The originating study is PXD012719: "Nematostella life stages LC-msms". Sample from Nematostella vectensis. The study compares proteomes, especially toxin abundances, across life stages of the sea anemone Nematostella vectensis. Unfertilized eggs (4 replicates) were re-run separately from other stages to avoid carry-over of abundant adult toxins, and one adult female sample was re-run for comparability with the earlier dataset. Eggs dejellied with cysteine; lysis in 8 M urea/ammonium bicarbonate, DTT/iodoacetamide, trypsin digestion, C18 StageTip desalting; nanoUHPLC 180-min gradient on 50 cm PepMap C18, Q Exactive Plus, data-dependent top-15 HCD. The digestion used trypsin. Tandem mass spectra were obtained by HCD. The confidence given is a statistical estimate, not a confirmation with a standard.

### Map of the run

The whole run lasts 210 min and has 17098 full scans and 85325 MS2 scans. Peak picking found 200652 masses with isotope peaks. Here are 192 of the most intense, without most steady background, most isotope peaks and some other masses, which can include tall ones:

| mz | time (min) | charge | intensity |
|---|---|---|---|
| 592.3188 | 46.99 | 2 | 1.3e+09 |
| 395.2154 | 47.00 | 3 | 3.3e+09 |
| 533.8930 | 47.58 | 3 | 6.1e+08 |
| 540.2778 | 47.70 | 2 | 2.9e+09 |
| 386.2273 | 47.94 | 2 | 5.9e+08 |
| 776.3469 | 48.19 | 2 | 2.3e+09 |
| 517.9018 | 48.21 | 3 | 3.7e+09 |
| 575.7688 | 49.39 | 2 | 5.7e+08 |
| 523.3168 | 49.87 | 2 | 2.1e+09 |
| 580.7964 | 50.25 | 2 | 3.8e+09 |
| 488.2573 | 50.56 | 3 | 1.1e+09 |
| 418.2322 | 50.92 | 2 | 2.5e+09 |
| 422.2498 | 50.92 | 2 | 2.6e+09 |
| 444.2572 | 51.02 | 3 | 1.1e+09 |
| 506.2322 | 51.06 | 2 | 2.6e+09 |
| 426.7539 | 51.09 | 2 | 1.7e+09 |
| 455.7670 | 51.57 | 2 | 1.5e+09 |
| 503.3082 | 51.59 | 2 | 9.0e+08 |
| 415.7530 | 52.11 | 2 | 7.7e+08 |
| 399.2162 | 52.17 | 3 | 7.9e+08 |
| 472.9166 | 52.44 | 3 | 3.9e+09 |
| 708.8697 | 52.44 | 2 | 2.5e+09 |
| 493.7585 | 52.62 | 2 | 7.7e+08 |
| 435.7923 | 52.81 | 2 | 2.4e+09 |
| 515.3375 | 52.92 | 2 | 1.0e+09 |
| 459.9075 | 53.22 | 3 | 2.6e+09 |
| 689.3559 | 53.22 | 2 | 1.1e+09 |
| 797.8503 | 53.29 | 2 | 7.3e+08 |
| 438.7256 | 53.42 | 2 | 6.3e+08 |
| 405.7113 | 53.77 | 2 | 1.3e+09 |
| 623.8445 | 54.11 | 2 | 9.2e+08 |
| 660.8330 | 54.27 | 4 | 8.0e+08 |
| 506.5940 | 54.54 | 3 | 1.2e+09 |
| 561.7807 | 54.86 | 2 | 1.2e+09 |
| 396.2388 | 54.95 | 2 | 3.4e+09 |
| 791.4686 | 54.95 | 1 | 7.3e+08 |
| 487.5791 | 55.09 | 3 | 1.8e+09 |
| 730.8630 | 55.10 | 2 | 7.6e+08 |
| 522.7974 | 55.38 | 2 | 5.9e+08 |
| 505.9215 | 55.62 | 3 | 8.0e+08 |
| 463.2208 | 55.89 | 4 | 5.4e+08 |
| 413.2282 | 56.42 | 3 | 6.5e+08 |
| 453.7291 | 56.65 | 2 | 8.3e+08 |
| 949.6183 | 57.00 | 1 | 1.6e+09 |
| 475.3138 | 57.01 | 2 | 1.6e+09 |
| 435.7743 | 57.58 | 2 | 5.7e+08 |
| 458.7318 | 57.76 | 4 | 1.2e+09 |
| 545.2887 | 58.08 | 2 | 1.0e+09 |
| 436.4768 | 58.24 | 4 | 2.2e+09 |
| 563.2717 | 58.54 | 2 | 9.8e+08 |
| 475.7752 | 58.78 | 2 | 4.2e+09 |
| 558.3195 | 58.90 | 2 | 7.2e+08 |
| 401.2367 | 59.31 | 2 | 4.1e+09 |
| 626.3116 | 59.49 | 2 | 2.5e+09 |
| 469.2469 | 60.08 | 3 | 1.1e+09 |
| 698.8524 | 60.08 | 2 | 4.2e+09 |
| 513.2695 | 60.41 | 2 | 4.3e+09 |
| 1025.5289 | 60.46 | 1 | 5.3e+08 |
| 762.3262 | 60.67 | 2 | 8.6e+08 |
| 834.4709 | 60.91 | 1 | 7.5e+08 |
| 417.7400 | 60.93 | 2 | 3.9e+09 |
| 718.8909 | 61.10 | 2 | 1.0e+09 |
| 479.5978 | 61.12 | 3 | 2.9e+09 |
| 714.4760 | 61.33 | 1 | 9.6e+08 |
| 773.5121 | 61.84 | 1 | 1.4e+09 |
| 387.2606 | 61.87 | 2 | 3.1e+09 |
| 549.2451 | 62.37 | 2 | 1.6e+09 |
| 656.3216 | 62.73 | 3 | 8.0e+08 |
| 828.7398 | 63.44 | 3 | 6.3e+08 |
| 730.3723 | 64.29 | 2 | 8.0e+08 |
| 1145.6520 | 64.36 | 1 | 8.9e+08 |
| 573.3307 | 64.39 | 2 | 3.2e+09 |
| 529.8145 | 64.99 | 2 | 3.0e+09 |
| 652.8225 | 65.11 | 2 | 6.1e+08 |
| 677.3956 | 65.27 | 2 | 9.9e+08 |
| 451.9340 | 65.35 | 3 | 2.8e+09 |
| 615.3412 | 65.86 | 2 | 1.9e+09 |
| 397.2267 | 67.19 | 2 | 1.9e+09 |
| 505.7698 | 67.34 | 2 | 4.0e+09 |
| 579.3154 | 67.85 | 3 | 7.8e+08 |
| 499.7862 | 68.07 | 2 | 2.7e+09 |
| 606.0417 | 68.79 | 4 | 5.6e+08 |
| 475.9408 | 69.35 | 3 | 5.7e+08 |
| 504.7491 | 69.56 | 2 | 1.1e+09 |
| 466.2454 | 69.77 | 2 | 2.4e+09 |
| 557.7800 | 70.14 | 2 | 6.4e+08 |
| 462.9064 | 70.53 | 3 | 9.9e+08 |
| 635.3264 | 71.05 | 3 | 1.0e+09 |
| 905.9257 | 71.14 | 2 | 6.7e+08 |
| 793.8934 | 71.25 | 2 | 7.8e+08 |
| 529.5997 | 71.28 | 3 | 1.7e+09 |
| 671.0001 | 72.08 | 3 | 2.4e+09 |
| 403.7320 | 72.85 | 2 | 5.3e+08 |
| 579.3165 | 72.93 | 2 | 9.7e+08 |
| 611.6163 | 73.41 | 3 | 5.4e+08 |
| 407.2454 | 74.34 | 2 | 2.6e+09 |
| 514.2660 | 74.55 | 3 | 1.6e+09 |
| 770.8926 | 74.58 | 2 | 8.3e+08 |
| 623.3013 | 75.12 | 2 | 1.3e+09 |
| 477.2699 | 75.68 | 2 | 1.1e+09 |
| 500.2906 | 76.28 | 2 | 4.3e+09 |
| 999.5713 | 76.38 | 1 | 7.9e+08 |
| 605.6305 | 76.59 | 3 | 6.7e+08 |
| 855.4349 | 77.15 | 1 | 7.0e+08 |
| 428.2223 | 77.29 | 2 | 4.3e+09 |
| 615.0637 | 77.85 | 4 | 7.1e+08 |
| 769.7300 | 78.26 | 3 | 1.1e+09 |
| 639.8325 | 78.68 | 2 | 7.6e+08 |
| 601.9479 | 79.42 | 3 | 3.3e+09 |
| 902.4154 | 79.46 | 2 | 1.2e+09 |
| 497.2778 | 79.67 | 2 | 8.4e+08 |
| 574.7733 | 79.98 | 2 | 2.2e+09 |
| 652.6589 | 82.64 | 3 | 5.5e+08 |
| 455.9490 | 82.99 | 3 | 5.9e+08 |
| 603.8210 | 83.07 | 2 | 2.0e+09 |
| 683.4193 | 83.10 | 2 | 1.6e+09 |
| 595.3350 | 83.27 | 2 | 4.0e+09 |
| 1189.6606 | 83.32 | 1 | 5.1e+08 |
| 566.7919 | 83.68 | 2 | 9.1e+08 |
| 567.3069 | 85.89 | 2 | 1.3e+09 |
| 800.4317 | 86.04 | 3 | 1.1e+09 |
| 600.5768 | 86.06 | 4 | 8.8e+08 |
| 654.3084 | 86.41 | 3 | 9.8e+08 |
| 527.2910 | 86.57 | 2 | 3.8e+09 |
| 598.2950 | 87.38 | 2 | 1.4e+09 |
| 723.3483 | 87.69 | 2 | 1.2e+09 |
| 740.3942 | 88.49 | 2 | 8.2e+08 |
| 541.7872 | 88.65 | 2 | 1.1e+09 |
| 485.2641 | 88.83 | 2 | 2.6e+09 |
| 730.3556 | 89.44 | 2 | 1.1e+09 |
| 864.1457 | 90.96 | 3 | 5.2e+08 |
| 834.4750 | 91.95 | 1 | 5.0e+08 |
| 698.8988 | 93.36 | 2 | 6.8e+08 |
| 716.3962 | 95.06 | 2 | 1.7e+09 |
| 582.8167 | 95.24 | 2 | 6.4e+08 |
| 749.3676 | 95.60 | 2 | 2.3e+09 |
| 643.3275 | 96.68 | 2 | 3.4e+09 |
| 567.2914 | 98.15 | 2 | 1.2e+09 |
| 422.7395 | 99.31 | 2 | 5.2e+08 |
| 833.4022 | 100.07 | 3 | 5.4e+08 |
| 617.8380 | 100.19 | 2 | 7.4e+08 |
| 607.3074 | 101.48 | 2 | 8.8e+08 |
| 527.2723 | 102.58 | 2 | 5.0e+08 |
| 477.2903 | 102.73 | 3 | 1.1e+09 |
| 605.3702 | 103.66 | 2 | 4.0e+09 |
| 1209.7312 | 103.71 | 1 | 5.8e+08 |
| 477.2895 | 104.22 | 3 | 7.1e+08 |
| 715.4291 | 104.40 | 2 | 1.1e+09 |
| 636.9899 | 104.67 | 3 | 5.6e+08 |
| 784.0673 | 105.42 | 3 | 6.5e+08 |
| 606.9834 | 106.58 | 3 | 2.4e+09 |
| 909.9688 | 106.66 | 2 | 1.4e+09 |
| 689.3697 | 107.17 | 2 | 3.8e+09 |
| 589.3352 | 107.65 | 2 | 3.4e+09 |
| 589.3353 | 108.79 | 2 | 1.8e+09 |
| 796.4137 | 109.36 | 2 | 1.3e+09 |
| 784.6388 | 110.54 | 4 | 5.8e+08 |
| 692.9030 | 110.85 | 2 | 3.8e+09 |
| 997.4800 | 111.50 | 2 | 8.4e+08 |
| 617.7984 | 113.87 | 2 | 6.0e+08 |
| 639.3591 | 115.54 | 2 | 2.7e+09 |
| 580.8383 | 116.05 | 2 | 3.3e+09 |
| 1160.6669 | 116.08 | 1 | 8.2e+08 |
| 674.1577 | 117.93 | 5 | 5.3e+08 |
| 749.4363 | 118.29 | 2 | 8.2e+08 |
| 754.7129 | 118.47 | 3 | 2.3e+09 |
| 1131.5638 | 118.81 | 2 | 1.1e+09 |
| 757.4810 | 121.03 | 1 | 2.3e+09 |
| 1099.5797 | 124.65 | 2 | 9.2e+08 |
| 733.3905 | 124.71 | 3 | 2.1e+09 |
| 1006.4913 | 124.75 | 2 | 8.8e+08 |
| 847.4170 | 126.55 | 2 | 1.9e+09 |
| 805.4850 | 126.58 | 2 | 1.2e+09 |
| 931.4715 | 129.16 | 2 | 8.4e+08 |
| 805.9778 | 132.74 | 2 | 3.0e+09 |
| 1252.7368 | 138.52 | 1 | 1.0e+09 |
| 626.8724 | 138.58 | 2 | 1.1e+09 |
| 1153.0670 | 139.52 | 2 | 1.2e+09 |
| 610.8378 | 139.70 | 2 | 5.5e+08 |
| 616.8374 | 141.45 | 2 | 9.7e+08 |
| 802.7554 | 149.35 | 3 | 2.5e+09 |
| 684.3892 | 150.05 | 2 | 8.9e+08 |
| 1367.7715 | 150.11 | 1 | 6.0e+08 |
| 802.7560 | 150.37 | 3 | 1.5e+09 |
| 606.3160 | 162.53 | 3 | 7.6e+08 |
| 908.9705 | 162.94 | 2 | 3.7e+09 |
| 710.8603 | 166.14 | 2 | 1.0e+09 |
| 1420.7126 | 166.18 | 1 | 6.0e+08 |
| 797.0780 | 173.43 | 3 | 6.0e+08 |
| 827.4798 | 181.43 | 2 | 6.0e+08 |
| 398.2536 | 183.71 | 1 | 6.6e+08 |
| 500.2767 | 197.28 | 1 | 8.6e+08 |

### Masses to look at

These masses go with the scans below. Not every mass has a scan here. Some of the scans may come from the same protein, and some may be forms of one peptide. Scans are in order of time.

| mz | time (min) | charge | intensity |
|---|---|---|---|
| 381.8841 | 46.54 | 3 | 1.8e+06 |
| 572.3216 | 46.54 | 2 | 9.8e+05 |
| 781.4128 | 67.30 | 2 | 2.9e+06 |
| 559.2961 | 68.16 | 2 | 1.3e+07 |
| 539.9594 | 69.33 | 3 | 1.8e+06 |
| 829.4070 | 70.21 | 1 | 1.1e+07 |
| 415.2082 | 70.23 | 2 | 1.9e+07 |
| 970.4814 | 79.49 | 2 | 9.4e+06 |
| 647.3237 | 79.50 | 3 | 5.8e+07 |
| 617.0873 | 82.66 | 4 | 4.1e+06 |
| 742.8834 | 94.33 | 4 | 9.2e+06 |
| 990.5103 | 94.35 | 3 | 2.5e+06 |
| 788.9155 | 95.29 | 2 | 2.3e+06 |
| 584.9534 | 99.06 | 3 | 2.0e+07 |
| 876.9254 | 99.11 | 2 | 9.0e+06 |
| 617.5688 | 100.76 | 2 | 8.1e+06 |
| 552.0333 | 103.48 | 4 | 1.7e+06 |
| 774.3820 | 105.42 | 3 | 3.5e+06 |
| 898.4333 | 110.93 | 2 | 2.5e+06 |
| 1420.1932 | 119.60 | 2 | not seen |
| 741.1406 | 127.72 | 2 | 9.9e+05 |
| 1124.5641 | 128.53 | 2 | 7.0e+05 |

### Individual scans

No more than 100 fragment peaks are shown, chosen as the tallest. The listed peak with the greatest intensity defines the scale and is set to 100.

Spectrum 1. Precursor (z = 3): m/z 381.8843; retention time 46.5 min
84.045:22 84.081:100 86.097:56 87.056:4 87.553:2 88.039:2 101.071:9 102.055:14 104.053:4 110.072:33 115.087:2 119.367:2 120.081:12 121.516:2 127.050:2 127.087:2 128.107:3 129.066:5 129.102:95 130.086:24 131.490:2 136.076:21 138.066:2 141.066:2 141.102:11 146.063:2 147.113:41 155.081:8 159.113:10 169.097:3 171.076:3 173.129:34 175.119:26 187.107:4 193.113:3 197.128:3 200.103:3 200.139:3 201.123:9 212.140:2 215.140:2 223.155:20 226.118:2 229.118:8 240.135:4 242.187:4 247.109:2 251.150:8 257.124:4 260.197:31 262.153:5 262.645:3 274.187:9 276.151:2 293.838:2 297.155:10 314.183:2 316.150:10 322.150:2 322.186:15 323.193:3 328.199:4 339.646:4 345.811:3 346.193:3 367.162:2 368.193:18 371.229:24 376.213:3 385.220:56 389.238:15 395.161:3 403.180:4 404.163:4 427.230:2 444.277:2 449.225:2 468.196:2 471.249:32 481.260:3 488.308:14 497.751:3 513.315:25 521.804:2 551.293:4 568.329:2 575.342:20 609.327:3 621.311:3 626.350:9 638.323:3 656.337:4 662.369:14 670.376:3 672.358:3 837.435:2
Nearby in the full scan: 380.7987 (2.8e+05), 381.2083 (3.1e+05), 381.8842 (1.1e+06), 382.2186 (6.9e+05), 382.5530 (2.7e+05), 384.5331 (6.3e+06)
Match: KQAGPSSVEIK
Confidence in the match: near certain
Explained peaks:
84.045 immonium E-H2O
84.081 immonium K-NH3
86.097 immonium L/I
101.071 immonium Q
102.055 immonium E
120.081 b2-H2O 2+
129.102 y1-H2O
130.086 y1-NH3
147.113 y1
193.113 b4 2+
226.118 internal AGP
240.135 b2-NH3
242.187 y2-H2O
257.124 internal QAG
260.197 y2
276.151 b6-H2O 2+
316.150 internal SVE
328.199 b3
368.193 b4-NH3
371.229 y3-H2O
376.213 prec-NH3 3+
385.220 b4
389.238 y3
403.180 internal SSVE
488.308 y4
551.293 b6-H2O
575.342 y5
638.323 b7-H2O
656.337 b7
662.369 y6

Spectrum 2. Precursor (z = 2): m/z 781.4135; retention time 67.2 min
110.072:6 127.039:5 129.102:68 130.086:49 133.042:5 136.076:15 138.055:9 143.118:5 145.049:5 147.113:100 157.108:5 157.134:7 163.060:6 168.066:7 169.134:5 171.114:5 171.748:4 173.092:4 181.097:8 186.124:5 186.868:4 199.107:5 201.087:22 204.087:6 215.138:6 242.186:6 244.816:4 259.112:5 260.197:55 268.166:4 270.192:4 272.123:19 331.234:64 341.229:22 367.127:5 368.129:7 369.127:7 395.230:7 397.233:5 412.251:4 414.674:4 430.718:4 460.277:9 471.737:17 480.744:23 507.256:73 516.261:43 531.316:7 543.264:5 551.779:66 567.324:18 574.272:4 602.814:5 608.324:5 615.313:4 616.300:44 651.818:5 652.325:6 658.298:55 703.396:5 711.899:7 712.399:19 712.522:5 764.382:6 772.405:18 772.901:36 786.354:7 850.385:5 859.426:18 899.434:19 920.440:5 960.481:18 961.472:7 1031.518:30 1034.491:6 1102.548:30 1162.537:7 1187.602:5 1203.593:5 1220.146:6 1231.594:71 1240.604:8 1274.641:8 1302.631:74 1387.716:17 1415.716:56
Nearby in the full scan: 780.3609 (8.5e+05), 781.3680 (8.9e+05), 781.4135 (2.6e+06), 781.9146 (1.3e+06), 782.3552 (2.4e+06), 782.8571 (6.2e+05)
Match: RLAPEYETAAEALK
Confidence in the match: near certain
Explained peaks:
129.102 y1-H2O
130.086 y1-NH3
136.076 immonium Y
147.113 y1
173.092 internal TA
201.087 internal AE
242.186 y2-H2O
260.197 y2
270.192 b2
272.123 internal AAE
331.234 y3
341.229 b3
460.277 y4
471.737 b8-H2O 2+
480.744 b8 2+
507.256 b9-H2O 2+
516.261 b9 2+
531.316 y5
543.264 b10-NH3 2+
551.779 b10 2+
567.324 b5
616.300 b11 2+
651.818 b12 2+
652.325 b12 2+ isotope
703.396 y7
772.405 prec-H2O 2+
772.901 prec-NH3 2+
859.426 b7
960.481 b8
1031.518 b9
1102.548 b10
1203.593 y11-H2O
1231.594 b11
1274.641 a12
1302.631 b12
1387.716 y13-H2O
1415.716 b13

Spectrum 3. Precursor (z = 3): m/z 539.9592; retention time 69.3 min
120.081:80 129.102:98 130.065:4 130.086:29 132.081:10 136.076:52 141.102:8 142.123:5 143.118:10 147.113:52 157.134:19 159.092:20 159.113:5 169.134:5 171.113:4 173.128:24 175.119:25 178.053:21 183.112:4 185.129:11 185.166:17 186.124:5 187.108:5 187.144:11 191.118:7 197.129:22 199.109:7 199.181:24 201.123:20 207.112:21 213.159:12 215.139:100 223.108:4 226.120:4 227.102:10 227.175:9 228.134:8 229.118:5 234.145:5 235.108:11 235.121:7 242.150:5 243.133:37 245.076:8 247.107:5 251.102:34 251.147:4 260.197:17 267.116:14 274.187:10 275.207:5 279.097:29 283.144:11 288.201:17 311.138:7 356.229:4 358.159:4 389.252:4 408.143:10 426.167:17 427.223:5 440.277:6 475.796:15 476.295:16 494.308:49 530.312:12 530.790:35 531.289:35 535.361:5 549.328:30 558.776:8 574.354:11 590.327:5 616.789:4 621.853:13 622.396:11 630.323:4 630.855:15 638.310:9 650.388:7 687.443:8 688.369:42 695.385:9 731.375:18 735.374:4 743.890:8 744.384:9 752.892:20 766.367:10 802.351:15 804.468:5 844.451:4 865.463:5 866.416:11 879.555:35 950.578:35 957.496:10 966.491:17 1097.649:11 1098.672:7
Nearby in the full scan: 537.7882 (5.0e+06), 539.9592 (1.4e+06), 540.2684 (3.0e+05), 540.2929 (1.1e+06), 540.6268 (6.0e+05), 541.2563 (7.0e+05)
Match: LEDYFAGSLKPHIK
Confidence in the match: near certain
Explained peaks:
120.081 immonium F
129.102 y1-H2O
130.086 y1-NH3
136.076 immonium Y
147.113 y1
173.128 internal SL-CO
183.112 internal SL-H2O
201.123 internal SL
215.139 a2
235.121 internal PH
243.133 b2
245.076 internal ED
251.102 internal DY-CO
260.197 y2
279.097 internal DY
283.144 internal YF-CO
311.138 internal YF
358.159 b3
408.143 internal EDY
426.167 internal DYF
440.277 y8 2+
475.796 y9 2+
476.295 y4-H2O
494.308 y4
549.328 y10 2+
621.853 y11-H2O 2+
622.396 y5
630.855 y11 2+
688.369 y12 2+
743.890 y13-H2O 2+
744.384 y13-NH3 2+
752.892 y13 2+
879.555 y8
950.578 y9
1097.649 y10

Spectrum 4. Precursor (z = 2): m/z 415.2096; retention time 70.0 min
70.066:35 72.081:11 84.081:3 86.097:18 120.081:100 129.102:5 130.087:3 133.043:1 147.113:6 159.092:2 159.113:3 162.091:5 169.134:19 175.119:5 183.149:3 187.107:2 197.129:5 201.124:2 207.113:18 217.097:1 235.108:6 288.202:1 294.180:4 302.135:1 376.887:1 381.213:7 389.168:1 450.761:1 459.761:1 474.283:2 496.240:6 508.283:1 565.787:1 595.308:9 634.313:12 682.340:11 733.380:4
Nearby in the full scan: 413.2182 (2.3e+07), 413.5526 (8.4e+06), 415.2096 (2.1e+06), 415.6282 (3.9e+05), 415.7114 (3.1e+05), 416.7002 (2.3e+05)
Match: FSVDSFK
Confidence in the match: near certain
Explained peaks:
72.081 immonium V
84.081 immonium K-NH3
120.081 immonium F
129.102 y1-H2O
130.087 y1-NH3
147.113 y1
159.113 internal SV-CO
187.107 internal SV
207.113 a2
217.097 b2-H2O
235.108 b2
294.180 y2
302.135 internal SVD
381.213 y3
389.168 internal SVDS
496.240 y4
595.308 y5
682.340 y6

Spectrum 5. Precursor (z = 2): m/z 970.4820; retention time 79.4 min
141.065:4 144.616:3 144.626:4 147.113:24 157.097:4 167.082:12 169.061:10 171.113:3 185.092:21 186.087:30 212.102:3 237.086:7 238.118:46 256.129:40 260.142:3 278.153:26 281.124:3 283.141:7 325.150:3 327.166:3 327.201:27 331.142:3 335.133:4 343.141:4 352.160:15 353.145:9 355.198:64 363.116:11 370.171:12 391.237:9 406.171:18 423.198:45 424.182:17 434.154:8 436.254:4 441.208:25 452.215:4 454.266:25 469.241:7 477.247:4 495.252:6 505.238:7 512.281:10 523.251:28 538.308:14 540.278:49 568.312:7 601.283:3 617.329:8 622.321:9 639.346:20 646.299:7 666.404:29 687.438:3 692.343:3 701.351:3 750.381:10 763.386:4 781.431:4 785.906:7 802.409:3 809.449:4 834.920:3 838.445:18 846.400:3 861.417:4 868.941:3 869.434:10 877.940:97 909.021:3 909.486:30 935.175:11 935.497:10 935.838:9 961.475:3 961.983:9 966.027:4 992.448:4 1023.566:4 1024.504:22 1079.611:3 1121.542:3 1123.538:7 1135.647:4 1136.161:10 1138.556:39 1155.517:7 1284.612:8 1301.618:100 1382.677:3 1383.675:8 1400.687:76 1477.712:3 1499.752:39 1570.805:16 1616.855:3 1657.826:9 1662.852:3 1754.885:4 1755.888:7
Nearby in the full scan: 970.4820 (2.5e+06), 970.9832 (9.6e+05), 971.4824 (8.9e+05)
Match: ANPSAVVYNDAGDKFLMK
Confidence in the match: near certain
Explained peaks:
147.113 y1
157.097 internal PS-CO
167.082 internal PS-H2O
169.061 b2-NH3
171.113 internal AV
185.092 internal PS
186.087 b2
212.102 internal NP
238.118 internal PSA-H2O
256.129 internal PSA
260.142 y2-H2O
278.153 y2
283.141 b3
352.160 b4-H2O
353.145 b4-NH3
355.198 internal PSAV
370.171 b4
391.237 y3
423.198 b5-H2O
424.182 b5-NH3
441.208 b5
454.266 internal PSAVV
512.281 a6
523.251 b6-NH3
538.308 y4
540.278 b6
617.329 internal PSAVVY
622.321 b7-NH3
639.346 b7
666.404 y5
692.343 y12-NH3 2+
750.381 y13 2+
781.431 y6
785.906 y14 2+
802.409 b8
838.445 y7
868.941 y16-H2O 2+
869.434 y16-NH3 2+
877.940 y16 2+
909.486 y8
961.475 prec-H2O 2+
1024.504 y9
1121.542 y10-NH3
1138.556 y10
1301.618 y11
1382.677 y12-H2O
1383.675 y12-NH3
1400.687 y12
1499.752 y13
1570.805 y14
1657.826 y15
1754.885 y16
1755.888 y16 isotope

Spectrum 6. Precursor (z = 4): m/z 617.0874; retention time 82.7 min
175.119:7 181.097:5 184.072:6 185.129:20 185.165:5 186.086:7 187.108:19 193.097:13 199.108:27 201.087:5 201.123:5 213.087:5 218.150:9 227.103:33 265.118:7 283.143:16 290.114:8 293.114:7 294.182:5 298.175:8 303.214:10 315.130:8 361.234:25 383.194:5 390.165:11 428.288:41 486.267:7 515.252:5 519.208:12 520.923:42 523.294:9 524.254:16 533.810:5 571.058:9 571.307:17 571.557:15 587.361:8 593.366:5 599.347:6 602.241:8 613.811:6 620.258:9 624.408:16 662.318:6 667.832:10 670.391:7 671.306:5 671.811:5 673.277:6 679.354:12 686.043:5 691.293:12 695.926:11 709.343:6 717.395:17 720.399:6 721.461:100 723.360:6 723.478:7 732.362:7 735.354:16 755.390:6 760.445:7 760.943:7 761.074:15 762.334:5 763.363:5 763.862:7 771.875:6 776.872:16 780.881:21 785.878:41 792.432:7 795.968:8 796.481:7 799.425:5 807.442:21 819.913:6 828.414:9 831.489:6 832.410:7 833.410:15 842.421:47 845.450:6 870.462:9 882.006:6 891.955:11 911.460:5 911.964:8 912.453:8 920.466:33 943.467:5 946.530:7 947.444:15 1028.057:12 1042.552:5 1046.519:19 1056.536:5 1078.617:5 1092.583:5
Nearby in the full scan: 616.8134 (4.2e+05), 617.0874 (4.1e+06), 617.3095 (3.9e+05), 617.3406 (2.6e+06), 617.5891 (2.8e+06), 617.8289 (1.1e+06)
Match: LAPEYETAAEALKKNDPPVPLAK
Confidence in the match: near certain
Explained peaks:
185.129 b2
201.123 y2-NH3
218.150 y2
294.182 internal PPV
361.234 y7 2+
390.165 internal PEY
428.288 y4
486.267 internal KKND
519.208 internal PEYE
571.058 y21 4+
571.307 y21 4+ isotope
571.557 y21 4+ 2nd isotope
620.258 internal PEYET
624.408 y6
691.293 internal PEYETA
695.926 y13 2+
721.461 y7
760.445 y14 2+
760.943 y14 2+ isotope
761.074 y21 3+
795.968 y15 2+
831.489 y16 2+
882.006 y17 2+
946.530 y18 2+
1028.057 y19 2+
1078.617 y10
1092.583 y20 2+

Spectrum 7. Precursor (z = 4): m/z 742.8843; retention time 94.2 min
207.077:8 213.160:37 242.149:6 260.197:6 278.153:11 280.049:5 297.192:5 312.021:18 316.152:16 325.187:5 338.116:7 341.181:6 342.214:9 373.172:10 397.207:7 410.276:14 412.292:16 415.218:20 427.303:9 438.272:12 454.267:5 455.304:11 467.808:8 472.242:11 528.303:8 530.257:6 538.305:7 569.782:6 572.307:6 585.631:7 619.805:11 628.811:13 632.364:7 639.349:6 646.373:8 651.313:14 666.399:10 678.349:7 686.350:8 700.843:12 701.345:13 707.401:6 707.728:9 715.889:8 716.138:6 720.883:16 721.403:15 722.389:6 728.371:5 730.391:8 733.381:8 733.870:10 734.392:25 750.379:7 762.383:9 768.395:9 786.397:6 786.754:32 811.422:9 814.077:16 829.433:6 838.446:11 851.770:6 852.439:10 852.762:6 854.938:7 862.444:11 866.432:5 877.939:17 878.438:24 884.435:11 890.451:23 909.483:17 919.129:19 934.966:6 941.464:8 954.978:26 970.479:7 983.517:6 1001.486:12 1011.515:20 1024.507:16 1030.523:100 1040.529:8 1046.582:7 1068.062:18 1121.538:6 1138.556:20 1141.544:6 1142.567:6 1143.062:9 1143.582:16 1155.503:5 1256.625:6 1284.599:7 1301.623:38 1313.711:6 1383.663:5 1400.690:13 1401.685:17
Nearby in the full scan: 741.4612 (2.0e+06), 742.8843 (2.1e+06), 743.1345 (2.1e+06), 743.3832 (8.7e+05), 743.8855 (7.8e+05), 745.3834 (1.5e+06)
Match: VLSDIGVTDKANPSAVVYNDAGDKFLMK isolated at M+1
Confidence in the match: near certain
Explained peaks:
213.160 b2
278.153 y2
316.152 internal LSD
325.187 y5-NH3 2+
373.172 internal SDIG
397.207 b4-H2O
415.218 b4
454.267 internal PSAVV
528.303 b5
538.305 y4
569.782 y10 2+
585.631 y16 3+
651.313 y11 2+
666.399 y5
700.843 y12 2+
701.345 y12 2+ isotope
728.371 y20 3+
750.379 y13 2+
814.077 y23 3+
838.446 y7
851.770 y24 3+
877.939 y16 2+
878.438 y16 2+ isotope
909.483 y8
919.129 y26 3+
934.966 y17 2+
970.479 y18 2+
1024.507 y9
1121.538 y10-NH3
1138.556 y10
1142.567 y21 2+
1143.062 b23-NH3 2+
1284.599 y11-NH3
1301.623 y11
1383.663 y12-NH3
1400.690 y12
1401.685 y12 isotope

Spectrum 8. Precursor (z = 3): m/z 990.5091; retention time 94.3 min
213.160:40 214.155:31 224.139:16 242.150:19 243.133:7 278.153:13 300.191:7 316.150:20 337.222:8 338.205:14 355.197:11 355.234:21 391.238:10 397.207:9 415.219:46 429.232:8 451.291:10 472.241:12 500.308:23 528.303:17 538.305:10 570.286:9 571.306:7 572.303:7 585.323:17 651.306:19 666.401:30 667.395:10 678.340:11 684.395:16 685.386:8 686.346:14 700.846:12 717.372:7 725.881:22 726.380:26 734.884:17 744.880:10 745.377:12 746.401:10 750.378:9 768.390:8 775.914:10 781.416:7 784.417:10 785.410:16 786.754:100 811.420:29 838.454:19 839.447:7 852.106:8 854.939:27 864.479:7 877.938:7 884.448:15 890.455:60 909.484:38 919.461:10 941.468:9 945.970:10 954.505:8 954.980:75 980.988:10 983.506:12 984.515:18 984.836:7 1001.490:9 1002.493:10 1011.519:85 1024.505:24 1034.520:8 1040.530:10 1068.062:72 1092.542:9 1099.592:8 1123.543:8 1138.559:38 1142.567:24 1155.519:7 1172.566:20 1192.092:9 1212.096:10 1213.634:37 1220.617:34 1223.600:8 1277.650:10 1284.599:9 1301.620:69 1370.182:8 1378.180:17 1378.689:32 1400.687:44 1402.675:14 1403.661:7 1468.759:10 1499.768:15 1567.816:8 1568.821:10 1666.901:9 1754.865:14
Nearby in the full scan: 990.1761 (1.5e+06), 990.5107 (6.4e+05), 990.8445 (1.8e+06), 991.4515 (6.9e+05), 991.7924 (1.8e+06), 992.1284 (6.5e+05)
Match: VLSDIGVTDKANPSAVVYNDAGDKFLMK isolated at M+2
Confidence in the match: near certain
Explained peaks:
213.160 b2
278.153 y2
300.191 b3
316.150 internal LSD
355.197 internal PSAV
391.238 y3
397.207 b4-H2O
415.219 b4
429.232 internal LSDI
500.308 a5
528.303 b5
538.305 y4
585.323 b6
651.306 y11 2+
666.401 y5
684.395 b7
700.846 y12 2+
725.881 b15-H2O 2+
726.380 b15-NH3 2+
734.884 b15 2+
750.378 y13 2+
775.914 b16-NH3 2+
781.416 y6
784.417 b16 2+
838.454 y7
877.938 y16 2+
909.484 y8
1011.519 b10-NH3
1024.505 y9
1034.520 y19 2+
1099.592 b11
1138.559 y10
1142.567 y21 2+
1192.092 y22 2+
1212.096 y23-NH3 2+
1213.634 b12
1220.617 y23 2+
1284.599 y11-NH3
1301.620 y11
1378.180 y26 2+
1378.689 y26 2+ isotope
1400.687 y12
1402.675 b27-NH3 2+
1468.759 b15
1499.768 y13
1567.816 b16
1568.821 b16 isotope
1666.901 b17
1754.865 y16

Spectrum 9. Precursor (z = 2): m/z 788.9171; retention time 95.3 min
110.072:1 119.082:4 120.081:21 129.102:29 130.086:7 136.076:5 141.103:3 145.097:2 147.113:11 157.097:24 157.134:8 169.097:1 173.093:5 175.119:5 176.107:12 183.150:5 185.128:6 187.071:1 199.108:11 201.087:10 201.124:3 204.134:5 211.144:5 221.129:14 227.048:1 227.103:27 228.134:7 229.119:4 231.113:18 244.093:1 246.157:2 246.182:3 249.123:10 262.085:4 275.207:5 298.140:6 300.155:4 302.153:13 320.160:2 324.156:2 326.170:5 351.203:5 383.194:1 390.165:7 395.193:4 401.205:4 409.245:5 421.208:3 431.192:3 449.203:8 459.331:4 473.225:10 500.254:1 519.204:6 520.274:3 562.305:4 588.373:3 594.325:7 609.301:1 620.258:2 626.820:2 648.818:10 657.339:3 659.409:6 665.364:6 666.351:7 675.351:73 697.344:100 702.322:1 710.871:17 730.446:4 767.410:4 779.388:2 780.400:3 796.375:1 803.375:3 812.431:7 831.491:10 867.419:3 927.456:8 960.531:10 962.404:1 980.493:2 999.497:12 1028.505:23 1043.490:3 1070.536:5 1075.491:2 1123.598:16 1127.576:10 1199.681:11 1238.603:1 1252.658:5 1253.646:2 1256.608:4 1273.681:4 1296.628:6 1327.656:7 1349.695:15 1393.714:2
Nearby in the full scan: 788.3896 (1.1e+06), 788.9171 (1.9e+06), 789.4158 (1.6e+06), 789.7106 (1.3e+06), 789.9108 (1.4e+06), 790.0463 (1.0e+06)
Match: [Carbamyl]-LAPEYETAAEALKK
Confidence in the match: very likely
Explained peaks:
129.102 a1
130.086 y1-NH3
136.076 immonium Y
147.113 y1
157.097 b1
228.134 b2
275.207 y2
298.140 internal APE
390.165 internal PEY
459.331 y4
562.305 y10 2+
588.373 y5
620.258 internal PEYET
626.820 y11 2+
659.409 y6
666.351 y12-H2O 2+
675.351 y12 2+
710.871 y13 2+
730.446 y7
780.400 prec-NH3 2+
831.491 y8
960.531 y9
1123.598 y10
1349.695 y12

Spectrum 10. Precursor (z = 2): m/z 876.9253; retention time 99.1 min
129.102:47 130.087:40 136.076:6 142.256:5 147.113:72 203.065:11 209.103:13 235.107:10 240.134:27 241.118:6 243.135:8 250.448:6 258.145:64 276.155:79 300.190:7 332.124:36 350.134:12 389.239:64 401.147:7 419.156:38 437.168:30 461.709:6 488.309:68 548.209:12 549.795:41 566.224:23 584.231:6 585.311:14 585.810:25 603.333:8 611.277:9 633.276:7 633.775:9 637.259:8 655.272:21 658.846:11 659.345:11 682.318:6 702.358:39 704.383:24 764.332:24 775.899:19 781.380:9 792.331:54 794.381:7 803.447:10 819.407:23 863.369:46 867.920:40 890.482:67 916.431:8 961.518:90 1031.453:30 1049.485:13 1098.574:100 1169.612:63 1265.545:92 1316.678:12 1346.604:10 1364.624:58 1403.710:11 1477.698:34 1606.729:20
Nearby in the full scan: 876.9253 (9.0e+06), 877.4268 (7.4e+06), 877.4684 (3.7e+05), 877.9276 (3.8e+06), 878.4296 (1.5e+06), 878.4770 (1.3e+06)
Match: DSFSFAHASVTDVLEK
Confidence in the match: near certain
Explained peaks:
129.102 y1-H2O
130.087 y1-NH3
147.113 y1
203.065 b2
209.103 internal AH
235.107 internal SF
243.135 internal LE
258.145 y2-H2O
276.155 y2
332.124 b3-H2O
350.134 b3
389.239 y3
419.156 b4-H2O
437.168 b4
488.309 y4
549.795 y10 2+
566.224 b5-H2O
584.231 b5
585.311 y11 2+
603.333 y5
633.276 b12 2+
633.775 b12 2+ isotope
637.259 b6-H2O
655.272 b6
658.846 y12 2+
659.345 y12 2+ isotope
702.358 y13 2+
704.383 y6
764.332 a7
775.899 y14 2+
792.331 b7
803.447 y7
819.407 y15 2+
863.369 b8
867.920 prec-H2O 2+
890.482 y8
961.518 y9
1031.453 b10-H2O
1098.574 y10
1169.612 y11
1265.545 b12
1316.678 y12
1346.604 b13-H2O
1364.624 b13
1403.710 y13
1477.698 b14
1606.729 b15

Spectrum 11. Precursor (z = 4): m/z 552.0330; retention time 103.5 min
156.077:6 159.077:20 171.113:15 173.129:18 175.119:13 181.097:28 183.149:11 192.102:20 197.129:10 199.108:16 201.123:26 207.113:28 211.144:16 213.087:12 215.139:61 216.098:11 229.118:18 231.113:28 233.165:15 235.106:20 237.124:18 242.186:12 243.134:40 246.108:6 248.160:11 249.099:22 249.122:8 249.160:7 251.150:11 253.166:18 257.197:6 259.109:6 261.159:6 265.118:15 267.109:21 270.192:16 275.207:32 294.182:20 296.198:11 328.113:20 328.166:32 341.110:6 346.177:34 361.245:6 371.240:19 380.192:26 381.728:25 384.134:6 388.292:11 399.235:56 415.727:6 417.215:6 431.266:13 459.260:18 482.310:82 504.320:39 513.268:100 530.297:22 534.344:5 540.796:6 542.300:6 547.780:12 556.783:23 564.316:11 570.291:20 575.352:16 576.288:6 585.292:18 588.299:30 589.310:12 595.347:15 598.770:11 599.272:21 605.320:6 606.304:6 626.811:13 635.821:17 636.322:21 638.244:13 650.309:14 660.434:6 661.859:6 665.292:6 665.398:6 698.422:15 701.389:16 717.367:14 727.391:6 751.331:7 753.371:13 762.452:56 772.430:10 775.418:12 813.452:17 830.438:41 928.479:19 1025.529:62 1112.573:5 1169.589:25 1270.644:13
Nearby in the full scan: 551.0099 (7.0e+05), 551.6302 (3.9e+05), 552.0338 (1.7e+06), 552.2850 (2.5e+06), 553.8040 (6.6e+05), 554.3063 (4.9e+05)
Match: LE[Methyl]PSFIAYTGSPDDFYIKK
Confidence in the match: toss-up
Explained peaks:
246.108 internal TGS
257.197 y2-H2O
275.207 y2
328.113 internal PDD
388.292 y3
513.268 y8 2+
547.780 prec-NH3 4+
556.783 y9 2+
570.291 b5-H2O
576.288 y10-H2O 2+
585.292 y10 2+
588.299 b5
626.811 y11-H2O 2+
635.821 y11 2+
636.322 y11 2+ isotope
638.244 internal PDDFY
698.422 y5
701.389 b6
751.331 internal PDDFYI
772.430 b7
813.452 y6
928.479 y7
1025.529 y8
1112.573 y9
1169.589 y10
1270.644 y11

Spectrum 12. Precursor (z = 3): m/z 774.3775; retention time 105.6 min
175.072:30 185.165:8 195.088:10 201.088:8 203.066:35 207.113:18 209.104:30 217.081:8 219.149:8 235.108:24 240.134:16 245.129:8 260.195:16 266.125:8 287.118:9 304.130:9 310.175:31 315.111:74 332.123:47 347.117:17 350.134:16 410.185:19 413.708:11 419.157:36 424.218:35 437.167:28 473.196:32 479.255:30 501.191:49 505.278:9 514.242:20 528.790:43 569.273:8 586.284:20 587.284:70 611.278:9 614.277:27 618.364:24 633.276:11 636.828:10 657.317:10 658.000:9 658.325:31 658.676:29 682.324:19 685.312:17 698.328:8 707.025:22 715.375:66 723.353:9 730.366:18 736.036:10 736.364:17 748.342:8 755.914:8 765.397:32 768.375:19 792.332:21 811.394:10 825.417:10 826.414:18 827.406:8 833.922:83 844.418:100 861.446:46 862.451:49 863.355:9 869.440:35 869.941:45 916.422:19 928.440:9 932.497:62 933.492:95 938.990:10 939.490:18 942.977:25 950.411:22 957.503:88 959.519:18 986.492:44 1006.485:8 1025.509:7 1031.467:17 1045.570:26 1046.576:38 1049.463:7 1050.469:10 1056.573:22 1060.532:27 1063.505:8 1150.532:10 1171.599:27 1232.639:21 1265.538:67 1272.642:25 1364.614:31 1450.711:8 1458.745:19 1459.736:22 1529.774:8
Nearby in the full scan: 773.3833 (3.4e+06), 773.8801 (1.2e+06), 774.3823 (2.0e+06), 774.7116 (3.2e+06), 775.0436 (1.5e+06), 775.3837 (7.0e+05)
Relative to scan 10, the neutral mass is about 568.27 Da heavier. Shared peaks include that scan's b2, b3, b4, b7, b12, b12 2+ and b13. Shifted by that mass: scan 10's y1 to 715.375 (y5 here), y2 to 844.418 (y6 here), y3 to 957.503 (y7 here), y4 to 1056.573 (y8 here), y5 to 1171.599 (y9 here).
Match: DSFSFAHASVTDVLEKYNYK
Confidence in the match: near certain
Explained peaks:
175.072 a2
203.066 b2
207.113 internal SF-CO
209.104 internal AH
217.081 internal TD
235.108 internal SF
310.175 y2
332.123 b3-H2O
350.134 b3
413.708 y6-H2O 2+
419.157 b4-H2O
424.218 y3
437.167 b4
479.255 y7 2+
528.790 y8 2+
569.273 y4-H2O
587.284 y4
633.276 b12 2+
636.828 y10 2+
658.000 y17 3+
707.025 y18 3+
715.375 y5
736.036 y19 3+
736.364 y19 3+ isotope
765.397 y13 2+
768.375 prec-H2O 3+
792.332 b7
825.417 y14-NH3 2+
826.414 y6-H2O
833.922 y14 2+
844.418 y6
869.440 y15 2+
869.941 y15 2+ isotope
939.490 y7-H2O
942.977 y16 2+
957.503 y7
986.492 y17 2+
1031.467 b10-H2O
1049.463 b10
1050.469 b10 isotope
1056.573 y8
1171.599 y9
1265.538 b12
1272.642 y10
1364.614 b13
1458.745 y12
1459.736 y12 isotope
1529.774 y13

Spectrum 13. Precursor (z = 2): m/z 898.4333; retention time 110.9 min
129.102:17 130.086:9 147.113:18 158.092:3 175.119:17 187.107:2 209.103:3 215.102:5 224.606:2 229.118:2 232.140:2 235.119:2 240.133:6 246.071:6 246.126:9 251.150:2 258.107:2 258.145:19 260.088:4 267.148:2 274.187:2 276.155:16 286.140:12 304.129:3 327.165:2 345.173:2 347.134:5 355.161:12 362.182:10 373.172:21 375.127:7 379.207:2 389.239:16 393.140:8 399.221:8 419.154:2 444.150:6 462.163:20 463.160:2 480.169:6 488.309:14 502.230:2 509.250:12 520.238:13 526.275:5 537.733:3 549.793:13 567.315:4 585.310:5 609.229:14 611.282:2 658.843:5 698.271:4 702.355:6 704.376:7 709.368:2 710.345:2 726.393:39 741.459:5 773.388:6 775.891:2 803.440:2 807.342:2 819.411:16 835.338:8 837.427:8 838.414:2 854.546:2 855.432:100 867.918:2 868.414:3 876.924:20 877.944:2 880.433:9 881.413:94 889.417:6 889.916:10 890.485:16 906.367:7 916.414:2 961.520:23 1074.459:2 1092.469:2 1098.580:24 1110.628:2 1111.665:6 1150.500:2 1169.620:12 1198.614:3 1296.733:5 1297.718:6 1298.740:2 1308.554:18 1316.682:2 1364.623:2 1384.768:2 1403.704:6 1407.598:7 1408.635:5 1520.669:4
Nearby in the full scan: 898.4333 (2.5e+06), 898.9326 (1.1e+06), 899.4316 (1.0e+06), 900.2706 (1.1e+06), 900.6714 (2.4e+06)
Against scan 10, the neutral mass is about 43.02 Da heavier. Recurring here: scan 10's y11, y11 2+, y12, y12 2+, y13, y13 2+, y14 2+ and y15 2+. Shifted by that mass: that scan's b3 to 393.140, b7 to 835.338, b8 to 906.367, b12 to 1308.554.
Match: [Carbamyl]-DSFSFAHASVTDVLEK
Confidence in the match: very likely
Explained peaks:
129.102 y1-H2O
130.086 y1-NH3
147.113 y1
246.071 b2
258.145 y2-H2O
276.155 y2
375.127 b3-H2O
389.239 y3
393.140 b3
462.163 b4-H2O
480.169 b4
488.309 y4
537.733 b10-H2O 2+
549.793 y10 2+
585.310 y11 2+
609.229 b5-H2O
658.843 y12 2+
698.271 b6
702.355 y13 2+
704.376 y6
775.891 y14 2+
803.440 y7
807.342 a7
819.411 y15 2+
835.338 b7
889.417 prec-H2O 2+
889.916 prec-NH3 2+
890.485 y8
906.367 b8
961.520 y9
1074.459 b10-H2O
1092.469 b10
1098.580 y10
1169.620 y11
1308.554 b12
1316.682 y12
1403.704 y13
1407.598 b13

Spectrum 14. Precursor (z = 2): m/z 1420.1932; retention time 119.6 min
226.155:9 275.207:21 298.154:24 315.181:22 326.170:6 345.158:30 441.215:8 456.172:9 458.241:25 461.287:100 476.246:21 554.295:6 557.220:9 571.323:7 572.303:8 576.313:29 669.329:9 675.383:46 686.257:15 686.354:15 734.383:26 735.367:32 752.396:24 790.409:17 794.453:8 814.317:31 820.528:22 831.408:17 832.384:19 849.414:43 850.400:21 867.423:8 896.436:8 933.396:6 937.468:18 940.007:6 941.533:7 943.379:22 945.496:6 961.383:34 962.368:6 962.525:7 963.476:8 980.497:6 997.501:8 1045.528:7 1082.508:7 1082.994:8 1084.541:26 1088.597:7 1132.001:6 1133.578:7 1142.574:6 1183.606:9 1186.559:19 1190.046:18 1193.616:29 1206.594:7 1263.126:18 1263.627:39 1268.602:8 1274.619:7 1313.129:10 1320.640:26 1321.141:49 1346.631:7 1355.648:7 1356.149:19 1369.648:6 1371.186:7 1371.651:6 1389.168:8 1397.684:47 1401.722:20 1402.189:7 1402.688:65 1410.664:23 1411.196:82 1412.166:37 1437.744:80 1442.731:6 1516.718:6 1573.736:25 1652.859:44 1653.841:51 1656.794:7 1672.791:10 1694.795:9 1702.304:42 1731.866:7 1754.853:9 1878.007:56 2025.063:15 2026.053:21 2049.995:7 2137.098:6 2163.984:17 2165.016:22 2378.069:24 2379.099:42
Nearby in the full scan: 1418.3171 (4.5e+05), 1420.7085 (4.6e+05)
Match: TPDNEEQFPKPLC[Carbamidomethyl]VVFFDVDWKK isolated at M+1
Confidence in the match: near certain
Explained peaks:
275.207 y2
456.172 internal PDNE
461.287 y3
557.220 b5
576.313 y4
675.383 y5
686.257 b6
790.409 y6
814.317 b7
933.396 a8
937.468 y7
943.379 b8-H2O
961.383 b8
1082.508 b18 2+
1084.541 y8
1183.606 y9
1186.559 b10
1263.126 y20 2+
1263.627 y20 2+ isotope
1320.640 y21 2+
1321.141 y21 2+ isotope
1346.631 b22 2+
1410.664 prec-H2O 2+
1411.196 prec-NH3 2+
1442.731 y11
1652.859 y13
1754.853 b15
1878.007 y15
2025.063 y16
2026.053 y16 isotope
2163.984 b18
2378.069 b20

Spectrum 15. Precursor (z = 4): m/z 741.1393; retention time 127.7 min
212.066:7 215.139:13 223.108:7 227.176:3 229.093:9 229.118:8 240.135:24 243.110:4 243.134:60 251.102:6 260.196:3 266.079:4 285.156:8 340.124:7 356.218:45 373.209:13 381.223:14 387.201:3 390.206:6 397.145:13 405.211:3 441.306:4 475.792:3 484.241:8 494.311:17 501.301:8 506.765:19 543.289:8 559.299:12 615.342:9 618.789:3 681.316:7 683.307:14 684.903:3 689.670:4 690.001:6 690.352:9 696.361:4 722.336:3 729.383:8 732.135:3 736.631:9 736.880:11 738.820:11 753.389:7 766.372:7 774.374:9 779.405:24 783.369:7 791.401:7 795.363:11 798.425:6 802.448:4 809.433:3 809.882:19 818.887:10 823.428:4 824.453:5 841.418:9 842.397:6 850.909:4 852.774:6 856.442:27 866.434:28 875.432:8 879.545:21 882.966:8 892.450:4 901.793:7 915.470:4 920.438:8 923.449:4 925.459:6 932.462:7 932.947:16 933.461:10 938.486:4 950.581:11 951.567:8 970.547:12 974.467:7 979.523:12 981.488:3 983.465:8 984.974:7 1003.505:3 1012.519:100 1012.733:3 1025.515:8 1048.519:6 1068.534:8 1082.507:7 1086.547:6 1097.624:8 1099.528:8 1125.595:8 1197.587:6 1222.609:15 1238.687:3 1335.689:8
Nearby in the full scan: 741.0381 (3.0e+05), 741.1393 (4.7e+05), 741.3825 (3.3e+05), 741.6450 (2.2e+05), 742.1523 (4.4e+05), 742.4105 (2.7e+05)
Match: EKFSVDSFKQFLEDYFAGSLKPHIK isolated at M+1
Confidence in the match: very likely
Explained peaks:
240.135 b2-H2O
260.196 y2
387.201 b3-H2O
405.211 b3
475.792 y9 2+
494.311 y4
736.631 prec-NH3 4+
736.880 prec-NH3 4+ isotope
809.433 y14 2+
842.397 b14-NH3 2+
850.909 b14 2+
852.774 y22 3+
879.545 y8
882.966 y15 2+
901.793 y23 3+
923.449 b15-H2O 2+
938.486 y16-NH3 2+
950.581 y9
1068.534 b9

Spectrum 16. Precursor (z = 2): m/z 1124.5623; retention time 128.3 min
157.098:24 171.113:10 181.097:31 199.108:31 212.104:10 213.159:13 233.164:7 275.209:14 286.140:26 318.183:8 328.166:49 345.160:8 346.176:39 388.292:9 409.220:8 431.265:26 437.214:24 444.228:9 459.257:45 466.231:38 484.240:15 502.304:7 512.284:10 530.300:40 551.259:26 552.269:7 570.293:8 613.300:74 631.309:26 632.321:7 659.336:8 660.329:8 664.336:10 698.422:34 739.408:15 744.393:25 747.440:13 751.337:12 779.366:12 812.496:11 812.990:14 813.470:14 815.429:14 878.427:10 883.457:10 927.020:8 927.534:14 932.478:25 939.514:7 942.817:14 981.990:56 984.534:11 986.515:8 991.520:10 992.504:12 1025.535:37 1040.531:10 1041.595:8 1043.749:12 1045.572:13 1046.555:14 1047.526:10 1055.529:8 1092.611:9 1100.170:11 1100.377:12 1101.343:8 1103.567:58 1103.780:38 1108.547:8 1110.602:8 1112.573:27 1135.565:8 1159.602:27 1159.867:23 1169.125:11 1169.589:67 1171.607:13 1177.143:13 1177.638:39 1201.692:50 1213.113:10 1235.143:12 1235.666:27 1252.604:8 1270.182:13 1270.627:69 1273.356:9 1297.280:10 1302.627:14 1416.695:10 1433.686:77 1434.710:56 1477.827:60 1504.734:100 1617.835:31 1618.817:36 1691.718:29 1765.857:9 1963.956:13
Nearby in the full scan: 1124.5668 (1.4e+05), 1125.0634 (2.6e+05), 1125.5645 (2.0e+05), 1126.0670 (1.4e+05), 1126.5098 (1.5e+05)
Match: [Carbamidomethyl]-LEPSFIAYTGSPDDFYIKK
Confidence in the match: very likely
Explained peaks:
171.113 b1
275.209 y2
388.292 y3
466.231 b4-H2O
484.240 b4
613.300 b5-H2O
631.309 b5
698.422 y5
744.393 b6
815.429 b7
1025.535 y8
1112.573 y9
1169.589 y10
1252.604 y11-H2O
1270.627 y11
1302.627 b12-H2O
1433.686 y12
1504.734 y13
1617.835 y14

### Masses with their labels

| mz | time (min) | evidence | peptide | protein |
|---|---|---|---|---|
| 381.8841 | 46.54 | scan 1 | KQAGPSSVEIK | Protein disulfide-isomerase (A7SXD7) |
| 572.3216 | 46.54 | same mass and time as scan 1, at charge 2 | KQAGPSSVEIK | Protein disulfide-isomerase (A7SXD7) |
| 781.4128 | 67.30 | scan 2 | RLAPEYETAAEALK | Protein disulfide-isomerase (A7SXD7) |
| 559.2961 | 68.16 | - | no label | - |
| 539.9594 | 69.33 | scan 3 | LEDYFAGSLKPHIK | Protein disulfide-isomerase (A7SXD7) |
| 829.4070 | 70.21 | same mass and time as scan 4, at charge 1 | FSVDSFK | Protein disulfide-isomerase (A7SXD7) |
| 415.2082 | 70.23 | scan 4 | FSVDSFK | Protein disulfide-isomerase (A7SXD7) |
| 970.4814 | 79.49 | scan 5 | ANPSAVVYNDAGDKFLMK | Protein disulfide-isomerase (A7SXD7) |
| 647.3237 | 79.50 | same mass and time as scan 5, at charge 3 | ANPSAVVYNDAGDKFLMK | Protein disulfide-isomerase (A7SXD7) |
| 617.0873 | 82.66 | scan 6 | LAPEYETAAEALKKNDPPVPLAK | Protein disulfide-isomerase (A7SXD7) |
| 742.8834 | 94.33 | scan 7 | VLSDIGVTDKANPSAVVYNDAGDKFLMK isolated at M+1 | Protein disulfide-isomerase (A7SXD7) |
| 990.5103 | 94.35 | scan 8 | VLSDIGVTDKANPSAVVYNDAGDKFLMK isolated at M+2 | Protein disulfide-isomerase (A7SXD7) |
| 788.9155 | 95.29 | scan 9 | [Carbamyl]-LAPEYETAAEALKK | Protein disulfide-isomerase (A7SXD7) |
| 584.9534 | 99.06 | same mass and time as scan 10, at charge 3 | DSFSFAHASVTDVLEK | Protein disulfide-isomerase (A7SXD7) |
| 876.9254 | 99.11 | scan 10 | DSFSFAHASVTDVLEK | Protein disulfide-isomerase (A7SXD7) |
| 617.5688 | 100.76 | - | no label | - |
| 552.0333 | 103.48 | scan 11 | LE[Methyl]PSFIAYTGSPDDFYIKK (only a guess) | Protein disulfide-isomerase (A7SXD7), if the peptide is right |
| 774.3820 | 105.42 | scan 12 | DSFSFAHASVTDVLEKYNYK | Protein disulfide-isomerase (A7SXD7) |
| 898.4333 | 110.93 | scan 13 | [Carbamyl]-DSFSFAHASVTDVLEK | Protein disulfide-isomerase (A7SXD7) |
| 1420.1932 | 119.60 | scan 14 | TPDNEEQFPKPLC[Carbamidomethyl]VVFFDVDWKK isolated at M+1 | Protein disulfide-isomerase (A7SXD7) |
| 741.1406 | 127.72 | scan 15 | EKFSVDSFKQFLEDYFAGSLKPHIK isolated at M+1 | Protein disulfide-isomerase (A7SXD7) |
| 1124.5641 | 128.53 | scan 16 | [Carbamidomethyl]-LEPSFIAYTGSPDDFYIKK | Protein disulfide-isomerase (A7SXD7) |

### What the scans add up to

- Scans 1, 2, 3, 4, 5, 6, 7, 8, 9, 10, 12, 13, 14, 15 and 16: 13 peptides of Protein disulfide-isomerase (NEMVEDRAFT_v1g218982, A7SXD7). These scans cover residues 52-75, 124-134, 174-193, 208-226, 240-262 and 299-351 of its 487 residues. Scan 11 may belong here too.